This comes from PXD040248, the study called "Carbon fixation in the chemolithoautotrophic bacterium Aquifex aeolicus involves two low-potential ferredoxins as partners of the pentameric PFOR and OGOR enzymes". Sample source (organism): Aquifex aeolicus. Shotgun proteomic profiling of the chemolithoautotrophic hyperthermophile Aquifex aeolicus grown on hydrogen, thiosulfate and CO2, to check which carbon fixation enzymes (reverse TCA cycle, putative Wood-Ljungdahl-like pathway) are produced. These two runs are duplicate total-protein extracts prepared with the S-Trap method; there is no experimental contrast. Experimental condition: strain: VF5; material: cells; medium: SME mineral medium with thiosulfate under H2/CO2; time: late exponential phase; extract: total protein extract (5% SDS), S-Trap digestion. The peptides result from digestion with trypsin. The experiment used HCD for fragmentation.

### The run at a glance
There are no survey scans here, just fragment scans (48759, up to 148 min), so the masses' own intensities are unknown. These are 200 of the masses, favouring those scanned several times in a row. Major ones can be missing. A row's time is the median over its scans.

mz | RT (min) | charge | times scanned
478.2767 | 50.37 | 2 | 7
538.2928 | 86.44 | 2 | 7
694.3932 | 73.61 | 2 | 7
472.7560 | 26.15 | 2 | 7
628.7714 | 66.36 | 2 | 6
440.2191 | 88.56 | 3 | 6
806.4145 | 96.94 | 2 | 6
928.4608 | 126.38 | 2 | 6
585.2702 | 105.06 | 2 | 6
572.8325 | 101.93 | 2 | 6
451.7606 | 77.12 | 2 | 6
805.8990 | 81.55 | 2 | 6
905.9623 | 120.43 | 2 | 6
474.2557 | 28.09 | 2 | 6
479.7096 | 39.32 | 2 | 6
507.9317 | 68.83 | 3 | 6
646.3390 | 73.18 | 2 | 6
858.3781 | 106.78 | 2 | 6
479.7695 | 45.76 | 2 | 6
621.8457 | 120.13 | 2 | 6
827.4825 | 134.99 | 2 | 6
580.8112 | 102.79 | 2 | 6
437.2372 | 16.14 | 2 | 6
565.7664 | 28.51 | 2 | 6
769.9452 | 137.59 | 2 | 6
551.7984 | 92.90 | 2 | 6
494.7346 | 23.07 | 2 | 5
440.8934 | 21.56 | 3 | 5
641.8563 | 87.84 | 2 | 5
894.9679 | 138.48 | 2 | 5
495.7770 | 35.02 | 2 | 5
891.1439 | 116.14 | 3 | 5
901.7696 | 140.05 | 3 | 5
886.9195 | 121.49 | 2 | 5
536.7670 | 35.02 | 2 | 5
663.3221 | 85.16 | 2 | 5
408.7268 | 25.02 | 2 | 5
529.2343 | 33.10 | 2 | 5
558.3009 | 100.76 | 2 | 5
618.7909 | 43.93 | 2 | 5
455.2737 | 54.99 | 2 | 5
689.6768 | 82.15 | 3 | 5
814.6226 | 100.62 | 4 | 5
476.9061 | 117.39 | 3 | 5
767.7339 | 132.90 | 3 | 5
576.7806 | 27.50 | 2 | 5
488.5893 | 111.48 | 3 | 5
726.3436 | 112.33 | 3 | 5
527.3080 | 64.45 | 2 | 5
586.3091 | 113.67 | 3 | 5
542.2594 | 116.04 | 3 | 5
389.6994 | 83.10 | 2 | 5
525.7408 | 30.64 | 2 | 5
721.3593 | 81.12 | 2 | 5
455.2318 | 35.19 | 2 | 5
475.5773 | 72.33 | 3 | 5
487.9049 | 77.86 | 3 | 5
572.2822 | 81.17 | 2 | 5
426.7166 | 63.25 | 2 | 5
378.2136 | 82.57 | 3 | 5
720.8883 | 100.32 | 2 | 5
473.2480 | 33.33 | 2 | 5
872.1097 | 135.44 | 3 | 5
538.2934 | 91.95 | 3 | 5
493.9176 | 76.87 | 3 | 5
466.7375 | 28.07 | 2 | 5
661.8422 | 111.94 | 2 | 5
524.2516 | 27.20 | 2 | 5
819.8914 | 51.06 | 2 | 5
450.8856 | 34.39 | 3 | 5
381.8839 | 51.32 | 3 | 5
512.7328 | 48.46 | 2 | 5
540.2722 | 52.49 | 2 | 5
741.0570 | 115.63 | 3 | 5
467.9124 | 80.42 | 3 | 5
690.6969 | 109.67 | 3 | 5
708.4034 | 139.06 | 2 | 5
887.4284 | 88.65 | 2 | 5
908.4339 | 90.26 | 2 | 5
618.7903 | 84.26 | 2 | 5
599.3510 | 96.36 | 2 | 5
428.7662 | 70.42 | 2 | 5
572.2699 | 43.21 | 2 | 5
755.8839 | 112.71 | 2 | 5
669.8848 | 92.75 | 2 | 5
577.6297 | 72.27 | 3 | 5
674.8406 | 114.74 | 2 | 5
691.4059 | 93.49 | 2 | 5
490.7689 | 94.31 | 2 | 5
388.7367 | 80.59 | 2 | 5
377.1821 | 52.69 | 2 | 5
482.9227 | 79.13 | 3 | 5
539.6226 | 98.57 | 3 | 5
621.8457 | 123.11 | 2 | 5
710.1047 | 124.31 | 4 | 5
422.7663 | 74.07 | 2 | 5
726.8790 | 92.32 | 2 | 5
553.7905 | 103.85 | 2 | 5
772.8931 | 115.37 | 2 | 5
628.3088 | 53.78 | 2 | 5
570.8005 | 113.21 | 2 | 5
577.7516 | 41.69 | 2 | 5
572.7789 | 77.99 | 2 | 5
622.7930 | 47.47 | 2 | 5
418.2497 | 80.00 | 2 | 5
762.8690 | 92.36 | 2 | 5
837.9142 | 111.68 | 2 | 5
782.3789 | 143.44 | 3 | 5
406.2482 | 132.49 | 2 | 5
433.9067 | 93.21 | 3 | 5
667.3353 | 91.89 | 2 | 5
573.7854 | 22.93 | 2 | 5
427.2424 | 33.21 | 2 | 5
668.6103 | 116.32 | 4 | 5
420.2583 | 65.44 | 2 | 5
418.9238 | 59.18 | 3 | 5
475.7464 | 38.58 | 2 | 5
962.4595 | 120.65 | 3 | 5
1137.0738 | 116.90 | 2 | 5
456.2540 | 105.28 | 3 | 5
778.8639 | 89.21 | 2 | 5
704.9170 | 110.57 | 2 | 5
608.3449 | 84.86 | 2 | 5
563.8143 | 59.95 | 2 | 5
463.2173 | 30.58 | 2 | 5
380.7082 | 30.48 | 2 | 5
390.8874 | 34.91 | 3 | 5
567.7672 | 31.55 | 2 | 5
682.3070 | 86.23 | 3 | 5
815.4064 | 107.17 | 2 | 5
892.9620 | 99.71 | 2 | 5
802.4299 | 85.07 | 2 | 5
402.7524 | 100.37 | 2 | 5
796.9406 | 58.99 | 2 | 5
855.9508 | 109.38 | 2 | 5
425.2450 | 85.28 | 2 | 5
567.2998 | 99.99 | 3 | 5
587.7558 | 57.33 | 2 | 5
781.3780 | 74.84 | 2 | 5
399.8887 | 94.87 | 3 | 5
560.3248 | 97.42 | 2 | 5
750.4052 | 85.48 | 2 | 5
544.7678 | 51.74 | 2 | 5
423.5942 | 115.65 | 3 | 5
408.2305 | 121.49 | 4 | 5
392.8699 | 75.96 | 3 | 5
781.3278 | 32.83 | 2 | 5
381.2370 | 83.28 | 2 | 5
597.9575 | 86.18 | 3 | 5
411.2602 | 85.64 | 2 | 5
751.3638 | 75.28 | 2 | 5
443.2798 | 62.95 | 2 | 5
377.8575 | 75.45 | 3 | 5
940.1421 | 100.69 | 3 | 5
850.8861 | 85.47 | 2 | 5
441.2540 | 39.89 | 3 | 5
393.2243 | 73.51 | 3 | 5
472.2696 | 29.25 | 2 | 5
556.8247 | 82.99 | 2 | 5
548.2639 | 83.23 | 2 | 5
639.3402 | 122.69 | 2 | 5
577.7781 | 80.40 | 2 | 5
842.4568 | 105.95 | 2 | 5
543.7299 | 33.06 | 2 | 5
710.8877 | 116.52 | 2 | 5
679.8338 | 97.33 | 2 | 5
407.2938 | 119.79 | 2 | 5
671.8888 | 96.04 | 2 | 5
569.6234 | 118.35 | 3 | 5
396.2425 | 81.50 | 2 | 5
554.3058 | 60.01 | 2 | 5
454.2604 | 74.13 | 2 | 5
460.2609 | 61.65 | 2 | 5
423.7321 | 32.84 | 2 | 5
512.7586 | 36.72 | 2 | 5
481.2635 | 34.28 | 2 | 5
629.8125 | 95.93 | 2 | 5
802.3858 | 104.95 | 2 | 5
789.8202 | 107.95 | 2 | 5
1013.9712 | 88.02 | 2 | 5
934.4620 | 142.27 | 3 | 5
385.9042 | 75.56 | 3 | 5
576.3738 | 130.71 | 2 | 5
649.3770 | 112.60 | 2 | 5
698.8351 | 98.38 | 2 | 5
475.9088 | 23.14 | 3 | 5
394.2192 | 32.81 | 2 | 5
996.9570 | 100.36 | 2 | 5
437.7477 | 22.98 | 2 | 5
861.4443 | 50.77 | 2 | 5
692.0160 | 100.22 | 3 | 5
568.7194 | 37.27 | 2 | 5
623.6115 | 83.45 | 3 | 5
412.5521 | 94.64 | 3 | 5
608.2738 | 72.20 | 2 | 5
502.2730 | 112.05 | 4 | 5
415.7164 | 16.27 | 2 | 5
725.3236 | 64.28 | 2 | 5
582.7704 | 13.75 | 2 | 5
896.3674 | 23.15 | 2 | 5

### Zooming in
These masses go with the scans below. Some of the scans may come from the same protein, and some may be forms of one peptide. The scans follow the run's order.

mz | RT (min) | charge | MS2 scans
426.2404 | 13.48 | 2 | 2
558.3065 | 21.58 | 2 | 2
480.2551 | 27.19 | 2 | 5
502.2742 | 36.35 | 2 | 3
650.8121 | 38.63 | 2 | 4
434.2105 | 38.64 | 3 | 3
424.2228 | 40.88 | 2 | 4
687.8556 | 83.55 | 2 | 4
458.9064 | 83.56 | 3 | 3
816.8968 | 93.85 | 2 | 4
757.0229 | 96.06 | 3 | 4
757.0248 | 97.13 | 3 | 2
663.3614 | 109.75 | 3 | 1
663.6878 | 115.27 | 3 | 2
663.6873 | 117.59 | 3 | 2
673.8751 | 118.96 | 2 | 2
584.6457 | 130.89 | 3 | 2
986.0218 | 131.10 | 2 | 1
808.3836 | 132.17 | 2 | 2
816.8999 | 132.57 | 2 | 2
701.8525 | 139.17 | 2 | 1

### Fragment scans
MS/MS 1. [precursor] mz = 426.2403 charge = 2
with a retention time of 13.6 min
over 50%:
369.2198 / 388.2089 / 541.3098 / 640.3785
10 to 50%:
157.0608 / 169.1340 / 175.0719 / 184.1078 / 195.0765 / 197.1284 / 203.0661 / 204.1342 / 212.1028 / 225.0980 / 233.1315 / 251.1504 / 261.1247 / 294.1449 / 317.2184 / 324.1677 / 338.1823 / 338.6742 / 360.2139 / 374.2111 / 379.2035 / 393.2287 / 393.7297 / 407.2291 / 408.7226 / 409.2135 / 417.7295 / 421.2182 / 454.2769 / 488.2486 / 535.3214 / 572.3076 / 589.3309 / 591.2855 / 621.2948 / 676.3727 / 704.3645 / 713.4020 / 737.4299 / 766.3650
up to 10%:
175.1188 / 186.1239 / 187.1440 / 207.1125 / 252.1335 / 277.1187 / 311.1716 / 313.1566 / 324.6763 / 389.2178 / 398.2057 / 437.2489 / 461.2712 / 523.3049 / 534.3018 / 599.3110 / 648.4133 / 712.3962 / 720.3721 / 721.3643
Annotation: internal PV-CO (169.1340) | a(2) (184.1078) | y(2)-H2O (186.1239) | b(2)-NH3 (195.0765) | internal PV (197.1284) | y(2) (204.1342) | b(2) (212.1028) | internal SH (225.0980) | internal HI (251.1504) | b(3)-NH3 (294.1449) | b(3) (311.1716) | y(3) (317.2184) | internal VSH (324.1677) | b(6)^2 (324.6763) | internal SHI (338.1823) | y(7)-H2O^2 (360.2139) | y(7)^2 (369.2198) | b(4) (398.2057) | precursor-NH3^2 (417.7295) | internal PVSH (421.2182) | y(4)-NH3 (437.2489) | y(4) (454.2769) | internal PVSHI (534.3018) | y(5) (541.3098) | y(6) (640.3785) | y(7) (737.4299)
Peptide candidates:
1. NPVSHIGK | confident
Protein: Probable S-adenosylmethionine synthase (mat, O67275)

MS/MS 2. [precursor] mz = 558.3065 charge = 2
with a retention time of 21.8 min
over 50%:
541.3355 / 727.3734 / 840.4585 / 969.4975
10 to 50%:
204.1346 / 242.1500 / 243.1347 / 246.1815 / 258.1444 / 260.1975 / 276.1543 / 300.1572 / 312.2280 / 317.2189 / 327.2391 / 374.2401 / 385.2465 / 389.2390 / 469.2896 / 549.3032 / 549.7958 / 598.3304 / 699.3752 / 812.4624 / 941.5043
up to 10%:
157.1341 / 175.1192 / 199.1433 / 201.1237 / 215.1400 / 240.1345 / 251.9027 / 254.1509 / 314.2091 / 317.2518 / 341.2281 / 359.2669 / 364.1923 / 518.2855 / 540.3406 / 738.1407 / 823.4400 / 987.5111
Annotation: internal EL-CO (215.1400) | internal EL (243.1347) | y(2)-H2O (258.1444) | y(2) (276.1543) | b(3) (341.2281) | b(6)^2 (364.1923) | y(3) (389.2390) | b(4) (469.2896) | y(4) (518.2855) | precursor-H2O^2 (549.3032) | precursor-NH3^2 (549.7958) | b(5) (598.3304) | a(6) (699.3752) | b(6) (727.3734) | a(7) (812.4624) | b(7)-NH3 (823.4400) | b(7) (840.4585) | y(8)-H2O (941.5043) | b(8) (969.4975)
Peptide candidates:
1. RIAQEELEK | confident
Protein: Probable S-adenosylmethionine synthase (mat, O67275)

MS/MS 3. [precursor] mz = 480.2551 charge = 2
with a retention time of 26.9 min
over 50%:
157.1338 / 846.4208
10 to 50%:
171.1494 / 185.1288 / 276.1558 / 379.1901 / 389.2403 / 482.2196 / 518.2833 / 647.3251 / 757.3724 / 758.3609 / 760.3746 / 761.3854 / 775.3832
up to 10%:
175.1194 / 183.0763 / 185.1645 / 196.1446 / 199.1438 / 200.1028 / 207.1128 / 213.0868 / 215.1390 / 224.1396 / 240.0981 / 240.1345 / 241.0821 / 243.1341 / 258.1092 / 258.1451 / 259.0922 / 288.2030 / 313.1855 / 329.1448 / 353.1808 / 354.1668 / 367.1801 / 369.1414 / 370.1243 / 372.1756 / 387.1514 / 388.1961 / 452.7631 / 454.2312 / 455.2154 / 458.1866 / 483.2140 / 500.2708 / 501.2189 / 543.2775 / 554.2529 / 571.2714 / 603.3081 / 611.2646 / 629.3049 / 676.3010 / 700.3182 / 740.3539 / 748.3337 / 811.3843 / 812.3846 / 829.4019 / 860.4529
Compared with scan 2, this peptide measures about 156.10 Da lighter. The peaks in common include scan 2's y(2), y(3) and y(4). Shifted by that mass: that scan's b(3) to 185.1288 (b(2) here), b(4) to 313.1855 (b(3) here), b(6) to 571.2714 (b(5) here).
Annotation: a(2) (157.1338) | b(2) (185.1288) | internal AQ (200.1028) | internal EL-CO (215.1390) | internal QE-H2O (240.0981) | internal EE-H2O (241.0821) | internal EL (243.1341) | internal QE (258.1092) | y(2)-H2O (258.1451) | internal EE (259.0922) | y(2) (276.1558) | b(3) (313.1855) | internal AQE (329.1448) | internal EEL-H2O (354.1668) | internal QEE-H2O (369.1414) | internal EEL (372.1756) | y(6)-H2O^2 (379.1901) | internal QEE (387.1514) | y(6)^2 (388.1961) | y(3) (389.2403) | internal AQEE (458.1866) | y(4)-H2O (500.2708) | internal EELE (501.2189) | y(4) (518.2833) | a(5) (543.2775) | b(5) (571.2714) | y(5) (647.3251) | y(6)-H2O (757.3724) | y(6)-NH3 (758.3609) | y(6) (775.3832) | y(7)-NH3 (829.4019) | y(7) (846.4208)
Peptide candidates:
1. IAQEELEK | confident
Protein: Probable S-adenosylmethionine synthase (mat, O67275)

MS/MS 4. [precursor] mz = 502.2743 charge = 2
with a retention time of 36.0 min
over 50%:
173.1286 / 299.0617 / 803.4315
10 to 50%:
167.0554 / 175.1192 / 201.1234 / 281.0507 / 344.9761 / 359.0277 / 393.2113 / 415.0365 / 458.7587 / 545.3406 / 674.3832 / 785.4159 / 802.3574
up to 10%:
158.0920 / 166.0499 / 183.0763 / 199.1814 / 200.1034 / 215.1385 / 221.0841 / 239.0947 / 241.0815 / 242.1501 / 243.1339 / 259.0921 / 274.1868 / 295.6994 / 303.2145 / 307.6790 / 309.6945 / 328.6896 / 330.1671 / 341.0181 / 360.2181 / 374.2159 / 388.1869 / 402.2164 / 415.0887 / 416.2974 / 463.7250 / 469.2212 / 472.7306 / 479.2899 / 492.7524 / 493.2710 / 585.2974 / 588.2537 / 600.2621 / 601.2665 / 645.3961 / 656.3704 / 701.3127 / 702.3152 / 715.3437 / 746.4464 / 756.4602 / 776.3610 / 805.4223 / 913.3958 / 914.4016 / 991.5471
Annotation: y(1)-NH3 (158.0920) | a(2) (173.1286) | y(1) (175.1192) | b(2) (201.1234) | internal LE-CO (215.1385) | internal EE-H2O (241.0815) | internal LE (243.1339) | internal EE (259.0921) | y(2) (303.2145) | y(5)-H2O^2 (328.6896) | b(3) (330.1671) | y(6)-H2O^2 (393.2113) | y(6)^2 (402.2164) | y(3) (416.2974) | y(7)^2 (458.7587) | precursor-H2O^2 (493.2710) | y(4) (545.3406) | b(5) (588.2537) | y(5)-H2O (656.3704) | y(5) (674.3832) | y(6)-H2O (785.4159) | y(6) (803.4315)
Peptide candidates:
1. SLEEEIKR | confident
Protein: Probable S-adenosylmethionine synthase (mat, O67275)
Further peaks fit a co-eluting peptide: AQTTMYMR/2 at m/z 501.23, with b(2) (200.1034) | y(3) (469.2212) | y(4) (600.2621) | y(5) (701.3127) | y(6) (802.3574)

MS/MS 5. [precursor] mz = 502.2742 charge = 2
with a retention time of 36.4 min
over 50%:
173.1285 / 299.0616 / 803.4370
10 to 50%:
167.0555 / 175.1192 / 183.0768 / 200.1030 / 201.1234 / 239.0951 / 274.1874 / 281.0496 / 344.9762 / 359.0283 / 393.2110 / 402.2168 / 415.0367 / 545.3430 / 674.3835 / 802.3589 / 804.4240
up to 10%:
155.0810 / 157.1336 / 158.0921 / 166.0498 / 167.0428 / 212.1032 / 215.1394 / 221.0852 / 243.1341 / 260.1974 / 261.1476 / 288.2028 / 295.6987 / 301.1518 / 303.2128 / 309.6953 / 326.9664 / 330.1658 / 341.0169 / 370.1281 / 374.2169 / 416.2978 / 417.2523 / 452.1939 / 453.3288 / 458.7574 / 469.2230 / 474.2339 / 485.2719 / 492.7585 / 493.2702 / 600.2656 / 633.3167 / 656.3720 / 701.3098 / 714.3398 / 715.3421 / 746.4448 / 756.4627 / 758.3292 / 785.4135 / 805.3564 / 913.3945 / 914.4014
Same precursor as scan 4 and at about the same time. Shared peaks include scan 4's b(3), y(1), y(2), y(3), y(4), y(5), y(6)^2 and y(7)^2.
Annotation: y(1)-NH3 (158.0921) | a(2) (173.1285) | y(1) (175.1192) | b(2) (201.1234) | y(2) (303.2128) | b(3) (330.1658) | y(6)-H2O^2 (393.2110) | y(6)^2 (402.2168) | y(3) (416.2978) | y(7)^2 (458.7574) | precursor-H2O^2 (493.2702) | y(4) (545.3430) | y(5)-H2O (656.3720) | y(5) (674.3835) | y(6)-H2O (785.4135)
Peptide candidates:
1. SLEEEIKR | confident
Protein: Probable S-adenosylmethionine synthase (mat, O67275)
Further peaks fit a co-eluting peptide: AQTTMYMR/2 at m/z 501.23, with b(2) (200.1030) | b(3) (301.1518) | y(3) (469.2230) | y(4) (600.2656) | y(5) (701.3098) | y(6) (802.3589)

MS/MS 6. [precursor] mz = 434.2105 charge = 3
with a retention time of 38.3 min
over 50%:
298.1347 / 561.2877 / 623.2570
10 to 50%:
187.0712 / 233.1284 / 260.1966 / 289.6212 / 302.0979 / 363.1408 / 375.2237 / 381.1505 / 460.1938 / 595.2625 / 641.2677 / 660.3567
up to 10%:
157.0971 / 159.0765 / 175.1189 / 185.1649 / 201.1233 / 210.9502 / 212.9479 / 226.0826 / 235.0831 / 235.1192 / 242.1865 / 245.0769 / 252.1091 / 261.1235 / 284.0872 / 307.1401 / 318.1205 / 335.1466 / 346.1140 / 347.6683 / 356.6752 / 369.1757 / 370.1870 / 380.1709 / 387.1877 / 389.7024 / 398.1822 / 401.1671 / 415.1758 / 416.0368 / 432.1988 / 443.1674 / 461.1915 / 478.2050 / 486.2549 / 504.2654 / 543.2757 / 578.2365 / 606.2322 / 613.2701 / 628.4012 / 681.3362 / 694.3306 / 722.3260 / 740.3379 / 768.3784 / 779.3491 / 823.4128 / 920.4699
Annotation: internal VG (157.0971) | internal GE-CO (159.0765) | internal GE (187.0712) | b(2)-H2O (226.0826) | internal PY-CO (233.1284) | internal HP (235.1192) | y(2)-H2O (242.1865) | internal ED (245.0769) | internal NH (252.1091) | y(2) (260.1966) | internal PY (261.1235) | internal GED-H2O (284.0872) | internal GED (302.0979) | b(3)-H2O (363.1408) | y(3) (375.2237) | b(3) (381.1505) | internal HPY (398.1822) | internal VGED (401.1671) | b(4)-H2O (460.1938) | b(4) (478.2050) | y(4)-H2O (486.2549) | y(4) (504.2654) | y(5)-H2O (543.2757) | y(5) (561.2877) | a(5) (613.2701) | b(5)-H2O (623.2570) | b(5) (641.2677) | y(6) (660.3567) | b(6)-H2O (722.3260) | b(6) (740.3379) | b(7)-H2O (779.3491) | y(7) (823.4128) | y(8) (920.4699)
Peptide candidates:
1. ENHPYVGEDIK | confident
Protein: Probable S-adenosylmethionine synthase (mat, O67275)

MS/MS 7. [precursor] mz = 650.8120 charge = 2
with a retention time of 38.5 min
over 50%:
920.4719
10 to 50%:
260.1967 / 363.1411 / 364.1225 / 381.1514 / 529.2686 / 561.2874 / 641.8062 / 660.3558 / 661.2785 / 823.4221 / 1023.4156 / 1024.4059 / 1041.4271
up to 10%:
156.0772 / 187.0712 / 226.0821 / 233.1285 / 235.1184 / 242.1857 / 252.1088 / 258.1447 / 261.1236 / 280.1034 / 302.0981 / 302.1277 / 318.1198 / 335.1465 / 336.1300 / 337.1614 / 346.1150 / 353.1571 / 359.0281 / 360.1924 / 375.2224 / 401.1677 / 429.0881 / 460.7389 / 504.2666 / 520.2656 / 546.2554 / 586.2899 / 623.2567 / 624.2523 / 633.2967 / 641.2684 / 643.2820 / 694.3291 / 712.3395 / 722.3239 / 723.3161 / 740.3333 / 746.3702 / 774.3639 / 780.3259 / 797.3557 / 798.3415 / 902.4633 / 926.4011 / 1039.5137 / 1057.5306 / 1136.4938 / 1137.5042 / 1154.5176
The same neutral mass as scan 6, at another charge and at about the same time. Recurring here: scan 6's b(6), y(2), y(3), y(4), y(5), y(6), y(7) and y(8).
Annotation: internal GE (187.0712) | b(2)-H2O (226.0821) | internal PY-CO (233.1285) | internal HP (235.1184) | y(2)-H2O (242.1857) | internal NH (252.1088) | y(2) (260.1967) | internal PY (261.1236) | internal GED (302.0981) | a(3) (353.1571) | internal PYV (360.1924) | b(3)-H2O (363.1411) | b(3)-NH3 (364.1225) | y(3) (375.2224) | b(3) (381.1514) | internal VGED (401.1677) | y(8)^2 (460.7389) | y(4) (504.2666) | y(9)-H2O^2 (520.2656) | y(9)^2 (529.2686) | internal PYVGE (546.2554) | y(5) (561.2874) | y(10)^2 (586.2899) | b(5)-H2O (623.2567) | b(5) (641.2684) | precursor-H2O^2 (641.8062) | y(6) (660.3558) | internal PYVGED (661.2785) | a(6) (712.3395) | b(6)-H2O (722.3239) | b(6)-NH3 (723.3161) | b(6) (740.3333) | b(7)-NH3 (780.3259) | b(7) (797.3557) | y(7) (823.4221) | y(8)-H2O (902.4633) | y(8) (920.4719) | b(8) (926.4011) | b(9)-H2O (1023.4156) | b(9)-NH3 (1024.4059) | y(9)-H2O (1039.5137) | b(9) (1041.4271) | y(9) (1057.5306) | b(10)-H2O (1136.4938) | b(10)-H2O M+1 (1137.5042) | b(10) (1154.5176)
Peptide candidates:
1. ENHPYVGEDIK | confident
Protein: Probable S-adenosylmethionine synthase (mat, O67275)

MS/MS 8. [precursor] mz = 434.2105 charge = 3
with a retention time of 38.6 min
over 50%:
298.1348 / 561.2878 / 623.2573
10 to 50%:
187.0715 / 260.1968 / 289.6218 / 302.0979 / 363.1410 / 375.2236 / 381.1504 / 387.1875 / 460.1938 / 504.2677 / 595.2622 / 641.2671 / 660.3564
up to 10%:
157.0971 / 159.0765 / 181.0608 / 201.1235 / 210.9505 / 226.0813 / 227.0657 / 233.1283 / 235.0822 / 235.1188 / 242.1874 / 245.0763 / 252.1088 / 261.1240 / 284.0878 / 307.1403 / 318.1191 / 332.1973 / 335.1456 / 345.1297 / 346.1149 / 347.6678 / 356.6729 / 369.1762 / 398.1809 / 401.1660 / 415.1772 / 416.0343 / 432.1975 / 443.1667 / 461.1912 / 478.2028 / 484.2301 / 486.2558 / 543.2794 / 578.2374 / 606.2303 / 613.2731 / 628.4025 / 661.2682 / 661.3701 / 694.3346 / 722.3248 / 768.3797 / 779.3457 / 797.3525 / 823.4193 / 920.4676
Same precursor as scan 6 and at about the same time. The peaks in common include that scan's b(5), y(2), y(3), y(4), y(5), y(6), y(7) and y(8).
Annotation: internal VG (157.0971) | internal GE-CO (159.0765) | internal GE (187.0715) | b(2)-H2O (226.0813) | b(2)-NH3 (227.0657) | internal PY-CO (233.1283) | internal HP (235.1188) | y(2)-H2O (242.1874) | internal ED (245.0763) | internal NH (252.1088) | y(2) (260.1968) | internal PY (261.1240) | internal GED-H2O (284.0878) | internal GED (302.0979) | b(3)-H2O (363.1410) | y(3) (375.2236) | b(3) (381.1504) | internal HPY (398.1809) | internal VGED (401.1660) | b(4)-H2O (460.1938) | b(4) (478.2028) | y(4)-H2O (486.2558) | y(4) (504.2677) | y(5)-H2O (543.2794) | y(5) (561.2878) | a(5) (613.2731) | b(5)-H2O (623.2573) | b(5) (641.2671) | y(6) (660.3564) | b(6)-H2O (722.3248) | b(7)-H2O (779.3457) | b(7) (797.3525) | y(7) (823.4193) | y(8) (920.4676)
Peptide candidates:
1. ENHPYVGEDIK | confident
Protein: Probable S-adenosylmethionine synthase (mat, O67275)

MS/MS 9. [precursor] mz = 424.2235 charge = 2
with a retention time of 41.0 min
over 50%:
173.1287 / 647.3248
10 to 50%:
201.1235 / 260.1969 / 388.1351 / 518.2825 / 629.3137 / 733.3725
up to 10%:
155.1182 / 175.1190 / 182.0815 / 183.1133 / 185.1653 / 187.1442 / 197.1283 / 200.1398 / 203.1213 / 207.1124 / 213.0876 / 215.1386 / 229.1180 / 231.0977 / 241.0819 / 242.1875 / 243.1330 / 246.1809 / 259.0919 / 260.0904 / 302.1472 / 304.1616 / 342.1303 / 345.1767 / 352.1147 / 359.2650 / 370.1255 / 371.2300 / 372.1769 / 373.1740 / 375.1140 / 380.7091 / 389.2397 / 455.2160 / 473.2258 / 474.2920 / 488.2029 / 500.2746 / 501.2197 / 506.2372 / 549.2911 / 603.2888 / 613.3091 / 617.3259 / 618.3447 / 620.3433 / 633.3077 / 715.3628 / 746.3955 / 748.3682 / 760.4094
Compared with scan 5, the neutral mass is about 156.10 Da lighter. Recurring here: that scan's b(2). Shifted by that mass, divided by the ion's charge: scan 5's y(3) to 260.1969 (y(2) here), y(4) to 389.2397 (y(3) here), y(5) to 518.2825 (y(4) here), y(7)^2 to 380.7091 (y(6)^2 here).
Annotation: a(2) (173.1287) | b(2)-H2O (183.1133) | b(2) (201.1235) | internal LE-CO (215.1386) | internal EE-CO (231.0977) | internal EE-H2O (241.0819) | y(2)-H2O (242.1875) | internal LE (243.1330) | internal EE (259.0919) | y(2) (260.1969) | internal EEE-H2O (370.1255) | y(3)-H2O (371.2300) | internal LEE (372.1769) | y(6)^2 (380.7091) | internal EEE (388.1351) | y(3) (389.2397) | y(4)-H2O (500.2746) | internal LEEE (501.2197) | y(4) (518.2825) | y(5)-H2O (629.3137) | y(5) (647.3248) | y(6) (760.4094)
Peptide candidates:
1. SLEEEIK | confident
Protein: Probable S-adenosylmethionine synthase (mat, O67275)
Further peaks fit a co-eluting peptide: IDSGDIVK/2 at m/z 423.73, with b(2) (229.1180) | y(2) (246.1809) | y(3) (359.2650) | b(4) (373.1740) | y(4) (474.2920) | b(5) (488.2029) | y(6) (618.3447) | y(7) (733.3725)

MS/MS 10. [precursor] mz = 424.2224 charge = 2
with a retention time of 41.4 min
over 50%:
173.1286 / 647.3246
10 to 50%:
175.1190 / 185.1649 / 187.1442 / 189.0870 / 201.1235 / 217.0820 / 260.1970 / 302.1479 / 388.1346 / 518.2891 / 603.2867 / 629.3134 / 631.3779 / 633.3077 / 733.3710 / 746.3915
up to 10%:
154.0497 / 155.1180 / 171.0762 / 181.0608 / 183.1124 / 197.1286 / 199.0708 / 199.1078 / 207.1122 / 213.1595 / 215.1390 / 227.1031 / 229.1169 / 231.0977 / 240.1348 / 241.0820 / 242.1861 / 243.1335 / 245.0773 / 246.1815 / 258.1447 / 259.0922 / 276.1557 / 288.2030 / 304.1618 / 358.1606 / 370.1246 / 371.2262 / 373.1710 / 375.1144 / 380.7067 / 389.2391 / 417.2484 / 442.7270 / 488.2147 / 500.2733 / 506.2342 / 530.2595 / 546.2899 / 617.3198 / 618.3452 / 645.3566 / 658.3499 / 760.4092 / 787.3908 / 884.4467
The same precursor as scan 9 and at about the same time. Shared peaks include scan 9's b(2), y(2), y(3), y(5), y(6) and y(6)^2.
Annotation: a(2) (173.1286) | b(2)-H2O (183.1124) | b(2) (201.1235) | internal LE-CO (215.1390) | internal EE-CO (231.0977) | internal EE-H2O (241.0820) | y(2)-H2O (242.1861) | internal LE (243.1335) | internal EE (259.0922) | y(2) (260.1970) | internal EEE-H2O (370.1246) | y(3)-H2O (371.2262) | y(6)^2 (380.7067) | internal EEE (388.1346) | y(3) (389.2391) | y(4)-H2O (500.2733) | y(5)-H2O (629.3134) | y(5) (647.3246) | y(6) (760.4092)
Peptide candidates:
1. SLEEEIK | confident
Protein: Probable S-adenosylmethionine synthase (mat, O67275)

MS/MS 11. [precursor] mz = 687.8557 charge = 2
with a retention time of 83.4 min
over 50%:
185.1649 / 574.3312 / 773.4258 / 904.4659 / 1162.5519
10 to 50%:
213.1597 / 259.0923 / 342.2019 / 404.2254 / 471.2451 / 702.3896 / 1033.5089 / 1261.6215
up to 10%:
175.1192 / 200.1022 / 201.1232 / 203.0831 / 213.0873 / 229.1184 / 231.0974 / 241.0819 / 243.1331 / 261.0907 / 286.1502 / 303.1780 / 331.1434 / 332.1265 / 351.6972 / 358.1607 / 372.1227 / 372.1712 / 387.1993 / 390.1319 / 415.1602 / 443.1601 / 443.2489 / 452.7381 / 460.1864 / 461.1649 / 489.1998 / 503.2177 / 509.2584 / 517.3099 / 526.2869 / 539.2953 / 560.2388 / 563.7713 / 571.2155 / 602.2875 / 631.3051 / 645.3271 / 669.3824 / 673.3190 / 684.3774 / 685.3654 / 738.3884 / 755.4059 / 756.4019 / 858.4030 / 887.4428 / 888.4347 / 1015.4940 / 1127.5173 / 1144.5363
Annotation: y(1) (175.1192) | a(2) (185.1649) | internal AQ (200.1022) | internal VE-CO (201.1232) | internal MA (203.0831) | b(2) (213.1597) | internal VE (229.1184) | internal EE-CO (231.0974) | internal EE-H2O (241.0819) | internal EE (259.0923) | internal EM (261.0907) | y(2)-NH3 (286.1502) | y(2) (303.1780) | internal MAQ (331.1434) | internal EMA (332.1265) | b(3) (342.2019) | y(6)^2 (351.6972) | internal VEE (358.1607) | internal EEM-H2O (372.1227) | y(3)-NH3 (387.1993) | internal EEM (390.1319) | y(3) (404.2254) | a(4) (443.2489) | y(8)^2 (452.7381) | internal EMAQ (460.1864) | b(4) (471.2451) | internal VEEM (489.1998) | y(4) (517.3099) | y(5) (574.3312) | b(5) (602.2875) | a(6) (645.3271) | b(6) (673.3190) | y(6)-H2O (684.3774) | y(6)-NH3 (685.3654) | y(6) (702.3896) | y(7)-NH3 (756.4019) | y(7) (773.4258) | b(8) (858.4030) | y(8)-NH3 (887.4428) | y(8) (904.4659) | y(9)-H2O (1015.4940) | y(9) (1033.5089) | y(10)-H2O (1144.5363) | y(10) (1162.5519) | y(11) (1261.6215)
Peptide candidates:
1. IVEEMAQGLTQR | confident
Protein: Probable S-adenosylmethionine synthase (mat, O67275)

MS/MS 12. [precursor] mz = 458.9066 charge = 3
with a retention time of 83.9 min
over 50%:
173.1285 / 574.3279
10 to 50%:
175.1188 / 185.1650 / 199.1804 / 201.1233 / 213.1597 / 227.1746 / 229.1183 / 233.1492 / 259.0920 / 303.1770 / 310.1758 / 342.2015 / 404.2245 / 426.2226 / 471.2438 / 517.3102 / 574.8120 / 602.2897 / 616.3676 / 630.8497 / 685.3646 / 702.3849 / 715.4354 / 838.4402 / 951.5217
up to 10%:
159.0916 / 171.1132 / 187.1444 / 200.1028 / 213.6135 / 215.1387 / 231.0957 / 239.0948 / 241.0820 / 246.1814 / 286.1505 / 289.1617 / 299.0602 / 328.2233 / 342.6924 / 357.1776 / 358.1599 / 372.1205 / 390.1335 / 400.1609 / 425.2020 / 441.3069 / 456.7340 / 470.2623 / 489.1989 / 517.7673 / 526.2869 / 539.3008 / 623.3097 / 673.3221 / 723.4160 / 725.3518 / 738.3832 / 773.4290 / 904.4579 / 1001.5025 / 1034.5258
The same neutral mass as scan 11, at another charge. Recurring here: that scan's y(1), y(2), y(3), y(4), y(5), y(6), y(7) and y(8).
Annotation: y(1) (175.1188) | a(2) (185.1650) | b(2) (213.1597) | y(2)-NH3 (286.1505) | y(2) (303.1770) | b(3) (342.2015) | y(6)-H2O^2 (342.6924) | internal VEE (358.1599) | internal EEM-H2O (372.1205) | internal EEM (390.1335) | y(3) (404.2245) | b(4) (471.2438) | internal VEEM (489.1989) | y(4) (517.3102) | y(5) (574.3279) | b(5) (602.2897) | b(6) (673.3221) | y(6)-NH3 (685.3646) | y(6) (702.3849) | y(7) (773.4290) | y(8) (904.4579)
Peptide candidates:
1. IVEEMAQGLTQR | confident
Protein: Probable S-adenosylmethionine synthase (mat, O67275)

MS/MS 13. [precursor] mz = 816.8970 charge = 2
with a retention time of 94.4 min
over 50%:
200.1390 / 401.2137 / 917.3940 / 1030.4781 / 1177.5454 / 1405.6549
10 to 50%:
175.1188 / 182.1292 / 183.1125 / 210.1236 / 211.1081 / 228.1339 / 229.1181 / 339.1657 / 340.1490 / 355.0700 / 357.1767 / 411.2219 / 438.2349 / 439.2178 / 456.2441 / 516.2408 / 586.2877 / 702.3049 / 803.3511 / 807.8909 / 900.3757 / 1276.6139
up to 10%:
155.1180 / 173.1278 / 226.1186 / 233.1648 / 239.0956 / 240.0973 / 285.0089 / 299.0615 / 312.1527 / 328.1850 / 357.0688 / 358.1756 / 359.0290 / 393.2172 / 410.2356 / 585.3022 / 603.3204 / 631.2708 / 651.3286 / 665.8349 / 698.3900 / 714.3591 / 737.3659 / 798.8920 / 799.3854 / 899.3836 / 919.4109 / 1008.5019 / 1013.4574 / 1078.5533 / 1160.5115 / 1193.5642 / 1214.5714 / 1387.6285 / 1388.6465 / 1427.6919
Annotation: y(1) (175.1188) | a(2) (200.1390) | b(2)-H2O (210.1236) | b(2)-NH3 (211.1081) | b(2) (228.1339) | internal VE (229.1181) | internal VEV (328.1850) | b(3)-H2O (339.1657) | b(3)-NH3 (340.1490) | b(3) (357.1767) | y(3) (401.2137) | b(4)-H2O (438.2349) | b(4)-NH3 (439.2178) | b(4) (456.2441) | y(4) (516.2408) | b(5)-H2O (585.3022) | b(5)-NH3 (586.2877) | y(5) (631.2708) | b(6)-H2O (698.3900) | y(6) (702.3049) | y(7) (803.3511) | precursor-H2O^2 (807.8909) | y(8)-H2O (899.3836) | y(8)-NH3 (900.3757) | y(8) (917.3940) | y(9)-NH3 (1013.4574) | y(9) (1030.4781) | y(10)-NH3 (1160.5115) | y(10) (1177.5454) | b(11)-H2O (1214.5714) | y(11) (1276.6139) | y(12) (1405.6549)
Peptide candidates:
1. QVEVFINTADDPER | confident
Protein: Probable S-adenosylmethionine synthase (mat, O67275)

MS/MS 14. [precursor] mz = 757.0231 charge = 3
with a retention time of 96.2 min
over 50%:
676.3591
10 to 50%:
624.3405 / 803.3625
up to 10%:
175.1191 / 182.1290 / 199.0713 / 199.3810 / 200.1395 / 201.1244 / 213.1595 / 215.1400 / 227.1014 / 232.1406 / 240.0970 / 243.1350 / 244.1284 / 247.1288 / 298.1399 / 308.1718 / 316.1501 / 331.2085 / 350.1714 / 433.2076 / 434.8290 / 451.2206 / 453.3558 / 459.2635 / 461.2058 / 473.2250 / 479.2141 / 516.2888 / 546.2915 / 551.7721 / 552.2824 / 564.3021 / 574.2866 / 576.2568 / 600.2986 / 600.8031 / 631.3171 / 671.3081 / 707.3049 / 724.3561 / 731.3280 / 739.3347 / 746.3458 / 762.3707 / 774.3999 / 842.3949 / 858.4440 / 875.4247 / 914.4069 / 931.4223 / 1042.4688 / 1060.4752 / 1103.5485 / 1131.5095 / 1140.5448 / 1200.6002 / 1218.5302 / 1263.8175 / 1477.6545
Annotation: y(1) (175.1191) | b(2)-H2O (199.0713) | y(2) (232.1406) | b(3)-H2O (298.1399) | b(3) (316.1501) | y(3) (331.2085) | internal SVY (350.1714) | a(4) (451.2206) | y(4) (459.2635) | b(4)-H2O (461.2058) | b(4) (479.2141) | y(5) (516.2888) | b(5)-H2O (574.2866) | y(6) (631.3171) | y(15)^2 (739.3347) | y(7) (746.3458) | b(7)-H2O (774.3999) | y(8) (803.3625) | y(9) (931.4223) | y(10) (1060.4752) | y(11) (1131.5095) | y(12) (1218.5302) | y(15) (1477.6545)
Peptide candidates:
1. ESVYITVTGTSAEQGDDGQVGR | confident
Protein: Probable S-adenosylmethionine synthase (mat, O67275)

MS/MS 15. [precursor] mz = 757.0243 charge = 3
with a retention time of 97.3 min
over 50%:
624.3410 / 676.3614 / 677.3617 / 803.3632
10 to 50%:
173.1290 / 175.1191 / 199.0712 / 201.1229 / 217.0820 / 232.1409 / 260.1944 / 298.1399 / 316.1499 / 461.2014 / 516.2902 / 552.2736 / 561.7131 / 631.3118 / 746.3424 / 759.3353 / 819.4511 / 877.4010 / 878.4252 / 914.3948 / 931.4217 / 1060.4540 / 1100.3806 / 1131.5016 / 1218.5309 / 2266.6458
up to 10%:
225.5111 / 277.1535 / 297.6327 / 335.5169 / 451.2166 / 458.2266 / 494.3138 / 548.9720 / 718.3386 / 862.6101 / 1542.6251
Same precursor as scan 14. Recurring here: scan 14's y(5), y(6), y(7), y(8), y(9), y(10), y(11) and y(12).
Annotation: internal TV-CO (173.1290) | y(1) (175.1191) | b(2)-H2O (199.0712) | internal TV (201.1229) | b(2) (217.0820) | y(2) (232.1409) | internal YI (277.1535) | b(3)-H2O (298.1399) | b(3) (316.1499) | b(4)-H2O (461.2014) | y(5) (516.2902) | y(6) (631.3118) | y(7) (746.3424) | y(8) (803.3632) | y(9)-NH3 (914.3948) | y(9) (931.4217) | y(10) (1060.4540) | y(11) (1131.5016) | y(12) (1218.5309)
Peptide candidates:
1. ESVYITVTGTSAEQGDDGQVGR | confident
Protein: Probable S-adenosylmethionine synthase (mat, O67275)

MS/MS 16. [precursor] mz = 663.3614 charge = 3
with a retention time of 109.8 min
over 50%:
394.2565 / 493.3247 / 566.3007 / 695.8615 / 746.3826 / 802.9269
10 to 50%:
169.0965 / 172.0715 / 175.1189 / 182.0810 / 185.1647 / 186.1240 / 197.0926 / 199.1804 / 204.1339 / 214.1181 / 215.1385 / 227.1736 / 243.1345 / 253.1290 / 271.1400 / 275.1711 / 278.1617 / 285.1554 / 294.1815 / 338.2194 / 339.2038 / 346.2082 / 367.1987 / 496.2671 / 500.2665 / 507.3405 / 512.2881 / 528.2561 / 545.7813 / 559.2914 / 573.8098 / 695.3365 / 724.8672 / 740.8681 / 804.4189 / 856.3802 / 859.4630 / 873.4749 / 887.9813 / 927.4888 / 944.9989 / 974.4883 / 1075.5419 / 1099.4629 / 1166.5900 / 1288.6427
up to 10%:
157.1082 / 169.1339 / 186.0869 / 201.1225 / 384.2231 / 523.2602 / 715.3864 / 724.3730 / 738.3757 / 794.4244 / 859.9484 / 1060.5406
Annotation: a(2) (186.1240) | b(2)-NH3 (197.0926) | y(2) (204.1339) | b(2) (214.1181) | b(3)-H2O (253.1290) | b(3) (271.1400) | y(3) (275.1711) | internal NGL (285.1554) | y(4) (346.2082) | b(4)-NH3 (367.1987) | b(4) (384.2231) | y(13)^2 (695.8615) | y(14)^2 (746.3826) | y(15)^2 (802.9269) | y(16)^2 (859.4630) | y(17)^2 (887.9813) | y(18)^2 (944.9989) | y(10) (974.4883)
Peptide candidates:
1. VNGLITPYRPMSLEAAAGK | confident
Protein: Probable S-adenosylmethionine synthase (mat, O67275)

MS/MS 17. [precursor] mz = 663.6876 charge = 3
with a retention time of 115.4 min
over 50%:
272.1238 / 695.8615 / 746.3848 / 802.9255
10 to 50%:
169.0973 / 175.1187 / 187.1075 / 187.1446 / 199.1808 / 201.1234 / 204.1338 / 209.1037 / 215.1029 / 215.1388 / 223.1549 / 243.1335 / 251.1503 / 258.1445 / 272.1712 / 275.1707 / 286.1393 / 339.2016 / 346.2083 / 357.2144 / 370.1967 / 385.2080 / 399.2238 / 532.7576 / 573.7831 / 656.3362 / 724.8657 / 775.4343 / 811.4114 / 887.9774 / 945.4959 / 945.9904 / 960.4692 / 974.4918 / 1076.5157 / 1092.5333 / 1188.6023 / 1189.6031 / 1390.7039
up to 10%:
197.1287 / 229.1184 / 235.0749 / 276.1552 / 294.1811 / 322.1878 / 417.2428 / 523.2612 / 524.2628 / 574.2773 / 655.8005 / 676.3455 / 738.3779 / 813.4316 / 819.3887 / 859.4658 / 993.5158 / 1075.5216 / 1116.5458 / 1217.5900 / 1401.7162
Against scan 16, this peptide measures about 0.98 Da heavier. The peaks in common include that scan's y(2), y(3), y(4), y(10), y(13)^2, y(14)^2, y(15)^2 and y(17)^2. Shifted by that mass, divided by the ion's charge: that scan's b(2) to 215.1029, b(3) to 272.1238, b(4) to 385.2080, y(18)^2 to 945.4959.
Annotation: a(2) (187.1075) | internal IT-CO (187.1446) | internal IT-H2O (197.1287) | internal SL (201.1234) | y(2) (204.1338) | b(2) (215.1029) | internal IT (215.1388) | internal LE (243.1335) | y(3)-NH3 (258.1445) | b(3) (272.1238) | y(3) (275.1707) | internal N[Deamidated]GL (286.1393) | y(4) (346.2083) | a(4) (357.2144) | b(4) (385.2080) | internal N[Deamidated]GLI (399.2238) | y(5) (417.2428) | y(13)^2 (695.8615) | y(14)^2 (746.3848) | y(15)^2 (802.9255) | y(17)^2 (887.9774) | y(18)^2 (945.4959) | y(18)^2 M+1 (945.9904) | y(10) (974.4918) | y(13) (1390.7039)
Peptide candidates:
1. VN[Deamidated]GLITPYRPMSLEAAAGK | confident
Protein: Probable S-adenosylmethionine synthase (mat, O67275)

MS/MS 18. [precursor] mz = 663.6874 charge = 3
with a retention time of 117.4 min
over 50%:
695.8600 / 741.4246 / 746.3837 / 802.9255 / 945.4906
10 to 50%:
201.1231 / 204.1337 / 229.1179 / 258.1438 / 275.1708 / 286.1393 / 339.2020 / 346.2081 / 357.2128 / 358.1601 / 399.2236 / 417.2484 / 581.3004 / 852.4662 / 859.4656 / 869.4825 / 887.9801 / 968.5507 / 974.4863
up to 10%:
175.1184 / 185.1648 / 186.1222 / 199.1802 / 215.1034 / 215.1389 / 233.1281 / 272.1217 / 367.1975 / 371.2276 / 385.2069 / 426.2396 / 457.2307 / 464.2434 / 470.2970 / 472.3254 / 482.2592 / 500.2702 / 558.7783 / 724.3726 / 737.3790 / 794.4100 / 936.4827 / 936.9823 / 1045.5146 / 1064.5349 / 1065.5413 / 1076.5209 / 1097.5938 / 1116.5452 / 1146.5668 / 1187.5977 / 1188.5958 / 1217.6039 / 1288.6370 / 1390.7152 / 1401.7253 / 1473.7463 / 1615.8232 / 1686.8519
Same precursor as scan 17, but 2 min later. Shared peaks include that scan's y(5), y(10), y(13), y(13)^2, y(14)^2, y(15)^2, y(17)^2 and y(18)^2.
Annotation: y(2)-H2O (186.1222) | internal SL (201.1231) | y(2) (204.1337) | b(2) (215.1034) | internal IT (215.1389) | y(3)-NH3 (258.1438) | b(3) (272.1217) | y(3) (275.1708) | internal N[Deamidated]GL (286.1393) | y(4) (346.2081) | a(4) (357.2128) | b(4)-H2O (367.1975) | b(4) (385.2069) | internal N[Deamidated]GLI (399.2236) | y(5) (417.2484) | y(13)^2 (695.8600) | y(14)-H2O^2 (737.3790) | y(14)^2 (746.3837) | y(15)-NH3^2 (794.4100) | y(15)^2 (802.9255) | y(17)^2 (887.9801) | y(18)-H2O^2 (936.4827) | y(18)-NH3^2 (936.9823) | y(18)^2 (945.4906) | y(10) (974.4863) | y(13) (1390.7152) | y(14)-H2O (1473.7463)
Peptide candidates:
1. VN[Deamidated]GLITPYRPMSLEAAAGK | confident
Protein: Probable S-adenosylmethionine synthase (mat, O67275)

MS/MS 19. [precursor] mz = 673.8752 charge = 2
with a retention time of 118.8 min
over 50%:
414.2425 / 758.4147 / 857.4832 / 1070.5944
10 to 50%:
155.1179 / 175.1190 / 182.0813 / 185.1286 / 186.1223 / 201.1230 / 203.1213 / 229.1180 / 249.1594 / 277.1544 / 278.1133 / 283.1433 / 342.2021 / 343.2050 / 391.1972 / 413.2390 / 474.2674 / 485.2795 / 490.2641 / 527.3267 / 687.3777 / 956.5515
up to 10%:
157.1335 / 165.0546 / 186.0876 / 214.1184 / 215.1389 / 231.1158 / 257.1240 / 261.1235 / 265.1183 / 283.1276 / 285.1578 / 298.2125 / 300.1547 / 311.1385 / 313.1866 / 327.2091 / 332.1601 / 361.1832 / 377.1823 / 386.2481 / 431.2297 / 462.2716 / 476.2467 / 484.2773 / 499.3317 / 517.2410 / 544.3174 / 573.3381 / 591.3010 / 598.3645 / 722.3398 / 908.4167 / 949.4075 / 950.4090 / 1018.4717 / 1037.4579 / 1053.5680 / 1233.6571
Annotation: internal IA-CO (157.1335) | y(1) (175.1190) | internal IA (185.1286) | internal AN (186.0876) | internal NV-CO (186.1223) | internal NV (214.1184) | a(2) (249.1594) | b(2) (277.1544) | internal YN (278.1133) | internal VAN (285.1578) | internal IAD (300.1547) | internal NVV (313.1866) | y(3) (361.1832) | internal YNV (377.1823) | b(3) (391.1972) | a(4) (462.2716) | y(4) (474.2674) | internal YNVV (476.2467) | b(4) (490.2641) | y(5) (573.3381) | y(6) (687.3777) | y(7) (758.4147) | y(8) (857.4832) | y(9) (956.5515) | y(10)-NH3 (1053.5680) | y(10) (1070.5944) | y(11) (1233.6571)
Peptide candidates:
1. IYNVVANVIADR | confident
Protein: Probable S-adenosylmethionine synthase (mat, O67275)

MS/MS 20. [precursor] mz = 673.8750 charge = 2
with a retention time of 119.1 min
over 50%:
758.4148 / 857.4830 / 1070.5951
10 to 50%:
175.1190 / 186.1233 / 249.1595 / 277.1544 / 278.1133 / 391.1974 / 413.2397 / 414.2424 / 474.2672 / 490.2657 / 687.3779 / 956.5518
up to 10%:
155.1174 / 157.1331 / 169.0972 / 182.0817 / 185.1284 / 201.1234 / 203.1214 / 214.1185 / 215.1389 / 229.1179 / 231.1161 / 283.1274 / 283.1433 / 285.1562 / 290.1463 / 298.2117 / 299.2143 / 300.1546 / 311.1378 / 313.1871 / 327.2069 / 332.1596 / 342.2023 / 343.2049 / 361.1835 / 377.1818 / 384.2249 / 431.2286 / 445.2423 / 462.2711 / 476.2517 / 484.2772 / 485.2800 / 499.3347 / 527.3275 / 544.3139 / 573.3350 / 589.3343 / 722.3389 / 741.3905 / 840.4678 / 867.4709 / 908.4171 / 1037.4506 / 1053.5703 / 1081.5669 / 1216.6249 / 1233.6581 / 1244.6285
The same precursor as scan 19 and at about the same time. Recurring here: scan 19's y(4), y(5), y(6), y(7), y(8), y(9), y(10) and y(11).
Annotation: internal IA-CO (157.1331) | y(1) (175.1190) | internal IA (185.1284) | internal NV-CO (186.1233) | internal NV (214.1185) | a(2) (249.1595) | b(2) (277.1544) | internal YN (278.1133) | internal VAN (285.1562) | y(2) (290.1463) | internal IAD (300.1546) | internal NVV (313.1871) | y(3) (361.1835) | internal YNV (377.1818) | internal NVVA (384.2249) | b(3) (391.1974) | a(4) (462.2711) | y(4) (474.2672) | internal YNVV (476.2517) | b(4) (490.2657) | y(5) (573.3350) | b(5) (589.3343) | y(6) (687.3779) | y(7)-NH3 (741.3905) | y(7) (758.4148) | y(8) (857.4830) | y(9) (956.5518) | y(10)-NH3 (1053.5703) | y(10) (1070.5951) | y(11)-NH3 (1216.6249) | y(11) (1233.6581)
Peptide candidates:
1. IYNVVANVIADR | confident
Protein: Probable S-adenosylmethionine synthase (mat, O67275)

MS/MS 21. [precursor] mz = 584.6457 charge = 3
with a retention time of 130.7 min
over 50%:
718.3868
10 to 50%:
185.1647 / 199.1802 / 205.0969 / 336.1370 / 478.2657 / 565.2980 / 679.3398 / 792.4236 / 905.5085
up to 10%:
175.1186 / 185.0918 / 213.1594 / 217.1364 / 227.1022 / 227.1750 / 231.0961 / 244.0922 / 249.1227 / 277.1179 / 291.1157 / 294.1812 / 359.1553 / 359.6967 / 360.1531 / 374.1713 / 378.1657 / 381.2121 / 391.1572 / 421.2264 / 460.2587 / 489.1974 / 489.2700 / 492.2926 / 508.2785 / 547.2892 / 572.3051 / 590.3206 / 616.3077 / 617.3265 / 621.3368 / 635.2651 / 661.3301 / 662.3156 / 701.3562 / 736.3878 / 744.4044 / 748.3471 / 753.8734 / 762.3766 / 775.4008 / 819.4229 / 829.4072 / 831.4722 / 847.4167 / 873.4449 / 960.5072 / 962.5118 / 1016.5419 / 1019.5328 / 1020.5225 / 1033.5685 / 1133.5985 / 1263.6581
Annotation: a(2) (185.1647) | b(2) (213.1594) | y(2) (294.1812) | internal TEQ (359.1553) | internal FET-H2O (360.1531) | internal FET (378.1657) | y(3) (381.2121) | y(4)-H2O (460.2587) | y(4) (478.2657) | b(4) (489.2700) | y(9)-H2O^2 (508.2785) | y(5)-H2O (547.2892) | y(5) (565.2980) | b(5)-H2O (572.3051) | b(5) (590.3206) | y(6)-H2O (661.3301) | y(6)-NH3 (662.3156) | y(6) (679.3398) | b(6)-H2O (701.3562) | y(7)-NH3 (775.4008) | y(7) (792.4236) | a(7) (819.4229) | b(7)-H2O (829.4072) | b(7) (847.4167) | y(8) (905.5085) | b(8) (960.5072) | y(9)-NH3 (1016.5419) | y(9) (1033.5685) | y(11) (1263.6581)
Peptide candidates:
1. IVFETEQLLNSPSFK | confident
Protein: Probable S-adenosylmethionine synthase (mat, O67275)
Further peaks fit a co-eluting peptide: FGMIPEFIGR/2 at m/z 583.81, with y(1) (175.1186) | b(2) (205.0969) | b(3) (336.1370) | y(4) (492.2926) | y(5) (621.3368) | y(6) (718.3868) | y(7) (831.4722) | y(8) (962.5118) | y(9) (1019.5328)

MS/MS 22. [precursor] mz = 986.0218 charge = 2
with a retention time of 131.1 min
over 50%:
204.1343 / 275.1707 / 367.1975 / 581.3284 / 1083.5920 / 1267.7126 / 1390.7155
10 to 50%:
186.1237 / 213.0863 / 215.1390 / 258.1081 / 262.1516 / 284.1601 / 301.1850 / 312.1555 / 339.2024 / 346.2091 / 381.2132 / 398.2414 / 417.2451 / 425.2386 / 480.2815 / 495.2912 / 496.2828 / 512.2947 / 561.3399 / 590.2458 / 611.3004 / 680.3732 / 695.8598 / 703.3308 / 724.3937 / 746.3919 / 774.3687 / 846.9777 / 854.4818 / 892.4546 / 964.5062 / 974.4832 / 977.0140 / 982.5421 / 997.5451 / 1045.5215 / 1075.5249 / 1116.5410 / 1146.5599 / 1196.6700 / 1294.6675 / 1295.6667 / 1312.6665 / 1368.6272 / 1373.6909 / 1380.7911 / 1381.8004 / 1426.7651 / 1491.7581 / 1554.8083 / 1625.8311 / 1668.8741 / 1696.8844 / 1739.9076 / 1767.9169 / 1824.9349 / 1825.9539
Relative to scan 16, the neutral mass is about 17.03 Da lighter. Shared peaks include that scan's y(2), y(3), y(4) and y(13)^2. Moved by the same mass: that scan's b(4) to 367.1975.
Annotation: y(2)-H2O (186.1237) | y(2) (204.1343) | internal IT (215.1390) | y(3) (275.1707) | a(4) (339.2024) | y(4) (346.2091) | b(4) (367.1975) | internal N[Ammonia-loss]GLI (381.2132) | y(5) (417.2451) | b(5) (480.2815) | b(6) (581.3284) | y(13)^2 (695.8598) | precursor-H2O^2 (977.0140) | b(9) (997.5451) | b(12)-H2O (1294.6675) | b(12)-H2O M+1 (1295.6667) | b(12) (1312.6665) | y(13)-NH3 (1373.6909) | y(13) (1390.7155) | y(14) (1491.7581) | b(14) (1554.8083) | b(15) (1625.8311) | a(16) (1668.8741) | b(16) (1696.8844) | a(17) (1739.9076) | b(17) (1767.9169) | b(18) (1824.9349) | b(18) M+1 (1825.9539)
Peptide candidates:
1. VN[Ammonia-loss]GLITPYRPMSLEAAAGK | leaning
Protein: Probable S-adenosylmethionine synthase (mat, O67275), if the peptide is right

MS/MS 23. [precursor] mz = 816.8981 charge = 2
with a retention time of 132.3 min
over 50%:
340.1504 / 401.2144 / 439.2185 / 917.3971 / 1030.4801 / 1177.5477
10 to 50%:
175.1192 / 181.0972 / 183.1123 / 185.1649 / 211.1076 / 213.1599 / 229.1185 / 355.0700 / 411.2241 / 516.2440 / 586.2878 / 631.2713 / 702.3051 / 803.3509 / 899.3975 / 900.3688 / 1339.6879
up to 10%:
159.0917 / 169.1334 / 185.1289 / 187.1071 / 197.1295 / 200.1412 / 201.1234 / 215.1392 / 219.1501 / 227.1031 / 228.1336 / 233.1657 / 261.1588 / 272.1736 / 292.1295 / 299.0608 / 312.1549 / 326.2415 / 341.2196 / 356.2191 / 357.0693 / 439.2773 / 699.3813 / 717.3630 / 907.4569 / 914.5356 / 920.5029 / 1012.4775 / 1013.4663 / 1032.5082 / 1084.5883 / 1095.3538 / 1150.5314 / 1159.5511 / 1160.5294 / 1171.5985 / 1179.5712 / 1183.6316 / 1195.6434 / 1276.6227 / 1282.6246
The same precursor as scan 13, but 38 min later. The peaks in common include that scan's y(4), y(5), y(6), y(7), y(8), y(9), y(10) and y(11).
Annotation: y(1) (175.1192) | a(2) (200.1412) | internal VE-CO (201.1234) | b(2)-NH3 (211.1076) | internal PE (227.1031) | b(2) (228.1336) | internal VE (229.1185) | internal FI-CO (233.1657) | internal FI (261.1588) | b(3)-NH3 (340.1504) | y(3) (401.2144) | b(4)-NH3 (439.2185) | y(4) (516.2440) | b(5)-NH3 (586.2878) | y(5) (631.2713) | y(6) (702.3051) | y(7) (803.3509) | y(8)-NH3 (900.3688) | y(8) (917.3971) | y(9)-H2O (1012.4775) | y(9) (1030.4801) | y(10)-NH3 (1160.5294) | y(10) (1177.5477) | y(11) (1276.6227)
Peptide candidates:
1. QVEVFINTADDPER | confident
Protein: Probable S-adenosylmethionine synthase (mat, O67275)

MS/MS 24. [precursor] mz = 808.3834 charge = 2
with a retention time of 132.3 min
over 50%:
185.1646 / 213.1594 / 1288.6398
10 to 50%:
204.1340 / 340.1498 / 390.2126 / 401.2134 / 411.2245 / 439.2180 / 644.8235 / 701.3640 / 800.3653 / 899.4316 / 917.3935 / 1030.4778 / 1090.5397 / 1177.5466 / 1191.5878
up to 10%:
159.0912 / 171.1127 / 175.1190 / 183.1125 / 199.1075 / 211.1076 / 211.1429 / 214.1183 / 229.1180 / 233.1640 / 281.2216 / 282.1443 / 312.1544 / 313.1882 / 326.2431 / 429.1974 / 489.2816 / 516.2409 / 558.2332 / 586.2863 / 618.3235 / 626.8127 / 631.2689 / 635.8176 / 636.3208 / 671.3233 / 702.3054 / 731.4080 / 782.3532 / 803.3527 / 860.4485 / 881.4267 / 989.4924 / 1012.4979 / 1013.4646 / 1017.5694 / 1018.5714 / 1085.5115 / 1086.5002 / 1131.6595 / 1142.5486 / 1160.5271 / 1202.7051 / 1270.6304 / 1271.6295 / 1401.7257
Against scan 13, this peptide measures about 17.03 Da lighter. Shared peaks include scan 13's y(3), y(4), y(5), y(6), y(7), y(8), y(9) and y(10). Shifted by that mass: scan 13's b(2) to 211.1076, b(3) to 340.1498, b(4) to 439.2180.
Annotation: y(1) (175.1190) | a(2) (183.1125) | b(2) (211.1076) | a(3) (312.1544) | b(3) (340.1498) | y(3) (401.2134) | a(4) (411.2245) | b(4) (439.2180) | y(4) (516.2409) | b(5) (586.2863) | y(5) (631.2689) | y(6) (702.3054) | y(7) (803.3527) | y(8) (917.3935) | y(9) (1030.4778) | y(10)-NH3 (1160.5271) | y(10) (1177.5466)
Peptide candidates:
1. [Gln->pyro-Glu]-QVEVFINTADDPER | confident
Protein: Probable S-adenosylmethionine synthase (mat, O67275)
Further peaks fit a co-eluting peptide: IVIPTTEELEVWGK/2 at m/z 807.44, with y(2) (204.1340) | b(2) (213.1594) | b(3) (326.2431) | y(3) (390.2126) | y(4) (489.2816) | y(5) (618.3235) | y(6) (731.4080) | y(7) (860.4485) | y(8) (989.4924) | y(9) (1090.5397) | y(10) (1191.5878) | y(11) (1288.6398) | y(12) (1401.7257)

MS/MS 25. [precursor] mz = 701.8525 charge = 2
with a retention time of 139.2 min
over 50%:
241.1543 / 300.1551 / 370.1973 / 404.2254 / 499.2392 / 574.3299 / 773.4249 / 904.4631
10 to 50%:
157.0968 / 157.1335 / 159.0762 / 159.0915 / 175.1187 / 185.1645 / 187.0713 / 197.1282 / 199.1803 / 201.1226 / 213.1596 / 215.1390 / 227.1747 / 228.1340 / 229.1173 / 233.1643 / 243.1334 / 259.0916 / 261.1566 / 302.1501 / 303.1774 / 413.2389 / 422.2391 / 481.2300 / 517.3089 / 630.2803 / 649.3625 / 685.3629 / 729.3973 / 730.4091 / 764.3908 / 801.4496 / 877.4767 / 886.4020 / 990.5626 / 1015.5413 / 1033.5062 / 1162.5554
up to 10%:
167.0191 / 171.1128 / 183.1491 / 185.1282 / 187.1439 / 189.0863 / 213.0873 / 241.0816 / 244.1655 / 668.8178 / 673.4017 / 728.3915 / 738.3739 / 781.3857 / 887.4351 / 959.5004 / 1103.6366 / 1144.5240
Against scan 12, this peptide measures about 27.99 Da heavier. The peaks in common include scan 12's y(1), y(2), y(3), y(4), y(5), y(7) and y(8). Shifted by that mass: scan 12's b(2) to 241.1543, b(3) to 370.1973, b(4) to 499.2392, b(5) to 630.2803.
Annotation: internal GL (171.1128) | y(1) (175.1187) | internal LT-CO (187.1439) | internal LT-H2O (197.1282) | internal VE-CO (201.1226) | a(2) (213.1596) | internal LT (215.1390) | internal VE (229.1173) | internal EE-H2O (241.0816) | b(2) (241.1543) | internal EE (259.0916) | y(2) (303.1774) | b(3) (370.1973) | y(3) (404.2254) | b(4)-H2O (481.2300) | b(4) (499.2392) | y(4) (517.3089) | y(5) (574.3299) | b(5) (630.2803) | y(6)-NH3 (685.3629) | y(7) (773.4249) | b(8) (886.4020) | y(8)-NH3 (887.4351) | y(8) (904.4631) | y(9) (1033.5062) | y(10) (1162.5554)
Peptide candidates:
1. [Formyl]-IVEEMAQGLTQR | fairly confident
Protein: Probable S-adenosylmethionine synthase (mat, O67275)

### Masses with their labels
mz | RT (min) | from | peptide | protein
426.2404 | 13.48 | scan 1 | NPVSHIGK | mat
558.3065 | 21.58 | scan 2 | RIAQEELEK | mat
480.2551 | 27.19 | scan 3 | IAQEELEK | mat
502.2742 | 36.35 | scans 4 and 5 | SLEEEIKR | mat
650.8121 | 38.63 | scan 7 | ENHPYVGEDIK | mat
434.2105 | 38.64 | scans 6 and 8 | ENHPYVGEDIK | mat
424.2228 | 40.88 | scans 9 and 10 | SLEEEIK | mat
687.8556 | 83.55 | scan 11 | IVEEMAQGLTQR | mat
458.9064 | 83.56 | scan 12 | IVEEMAQGLTQR | mat
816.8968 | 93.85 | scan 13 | QVEVFINTADDPER | mat
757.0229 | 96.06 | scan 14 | ESVYITVTGTSAEQGDDGQVGR | mat
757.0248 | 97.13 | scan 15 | ESVYITVTGTSAEQGDDGQVGR | mat
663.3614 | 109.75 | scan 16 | VNGLITPYRPMSLEAAAGK | mat
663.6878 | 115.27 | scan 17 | VN[Deamidated]GLITPYRPMSLEAAAGK | mat
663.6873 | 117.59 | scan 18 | VN[Deamidated]GLITPYRPMSLEAAAGK | mat
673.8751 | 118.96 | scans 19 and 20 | IYNVVANVIADR | mat
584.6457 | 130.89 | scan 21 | IVFETEQLLNSPSFK | mat
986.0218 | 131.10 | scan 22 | VN[Ammonia-loss]GLITPYRPMSLEAAAGK (uncertain) | mat, if the peptide is right
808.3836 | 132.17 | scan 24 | [Gln->pyro-Glu]-QVEVFINTADDPER | mat
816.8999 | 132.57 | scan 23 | QVEVFINTADDPER | mat
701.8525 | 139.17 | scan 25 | [Formyl]-IVEEMAQGLTQR | mat

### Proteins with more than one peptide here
- Scans 1, 2, 3, 4, 5, 6, 7, 8, 9, 10, 11, 12, 13, 14, 15, 16, 17, 18, 19, 20, 21, 23, 24 and 25: 12 peptides of Probable S-adenosylmethionine synthase (mat, O67275). These scans cover residues 175-200, 239-286, 290-328 and 369-384 of its 400 residues. Scan 22 may belong here too.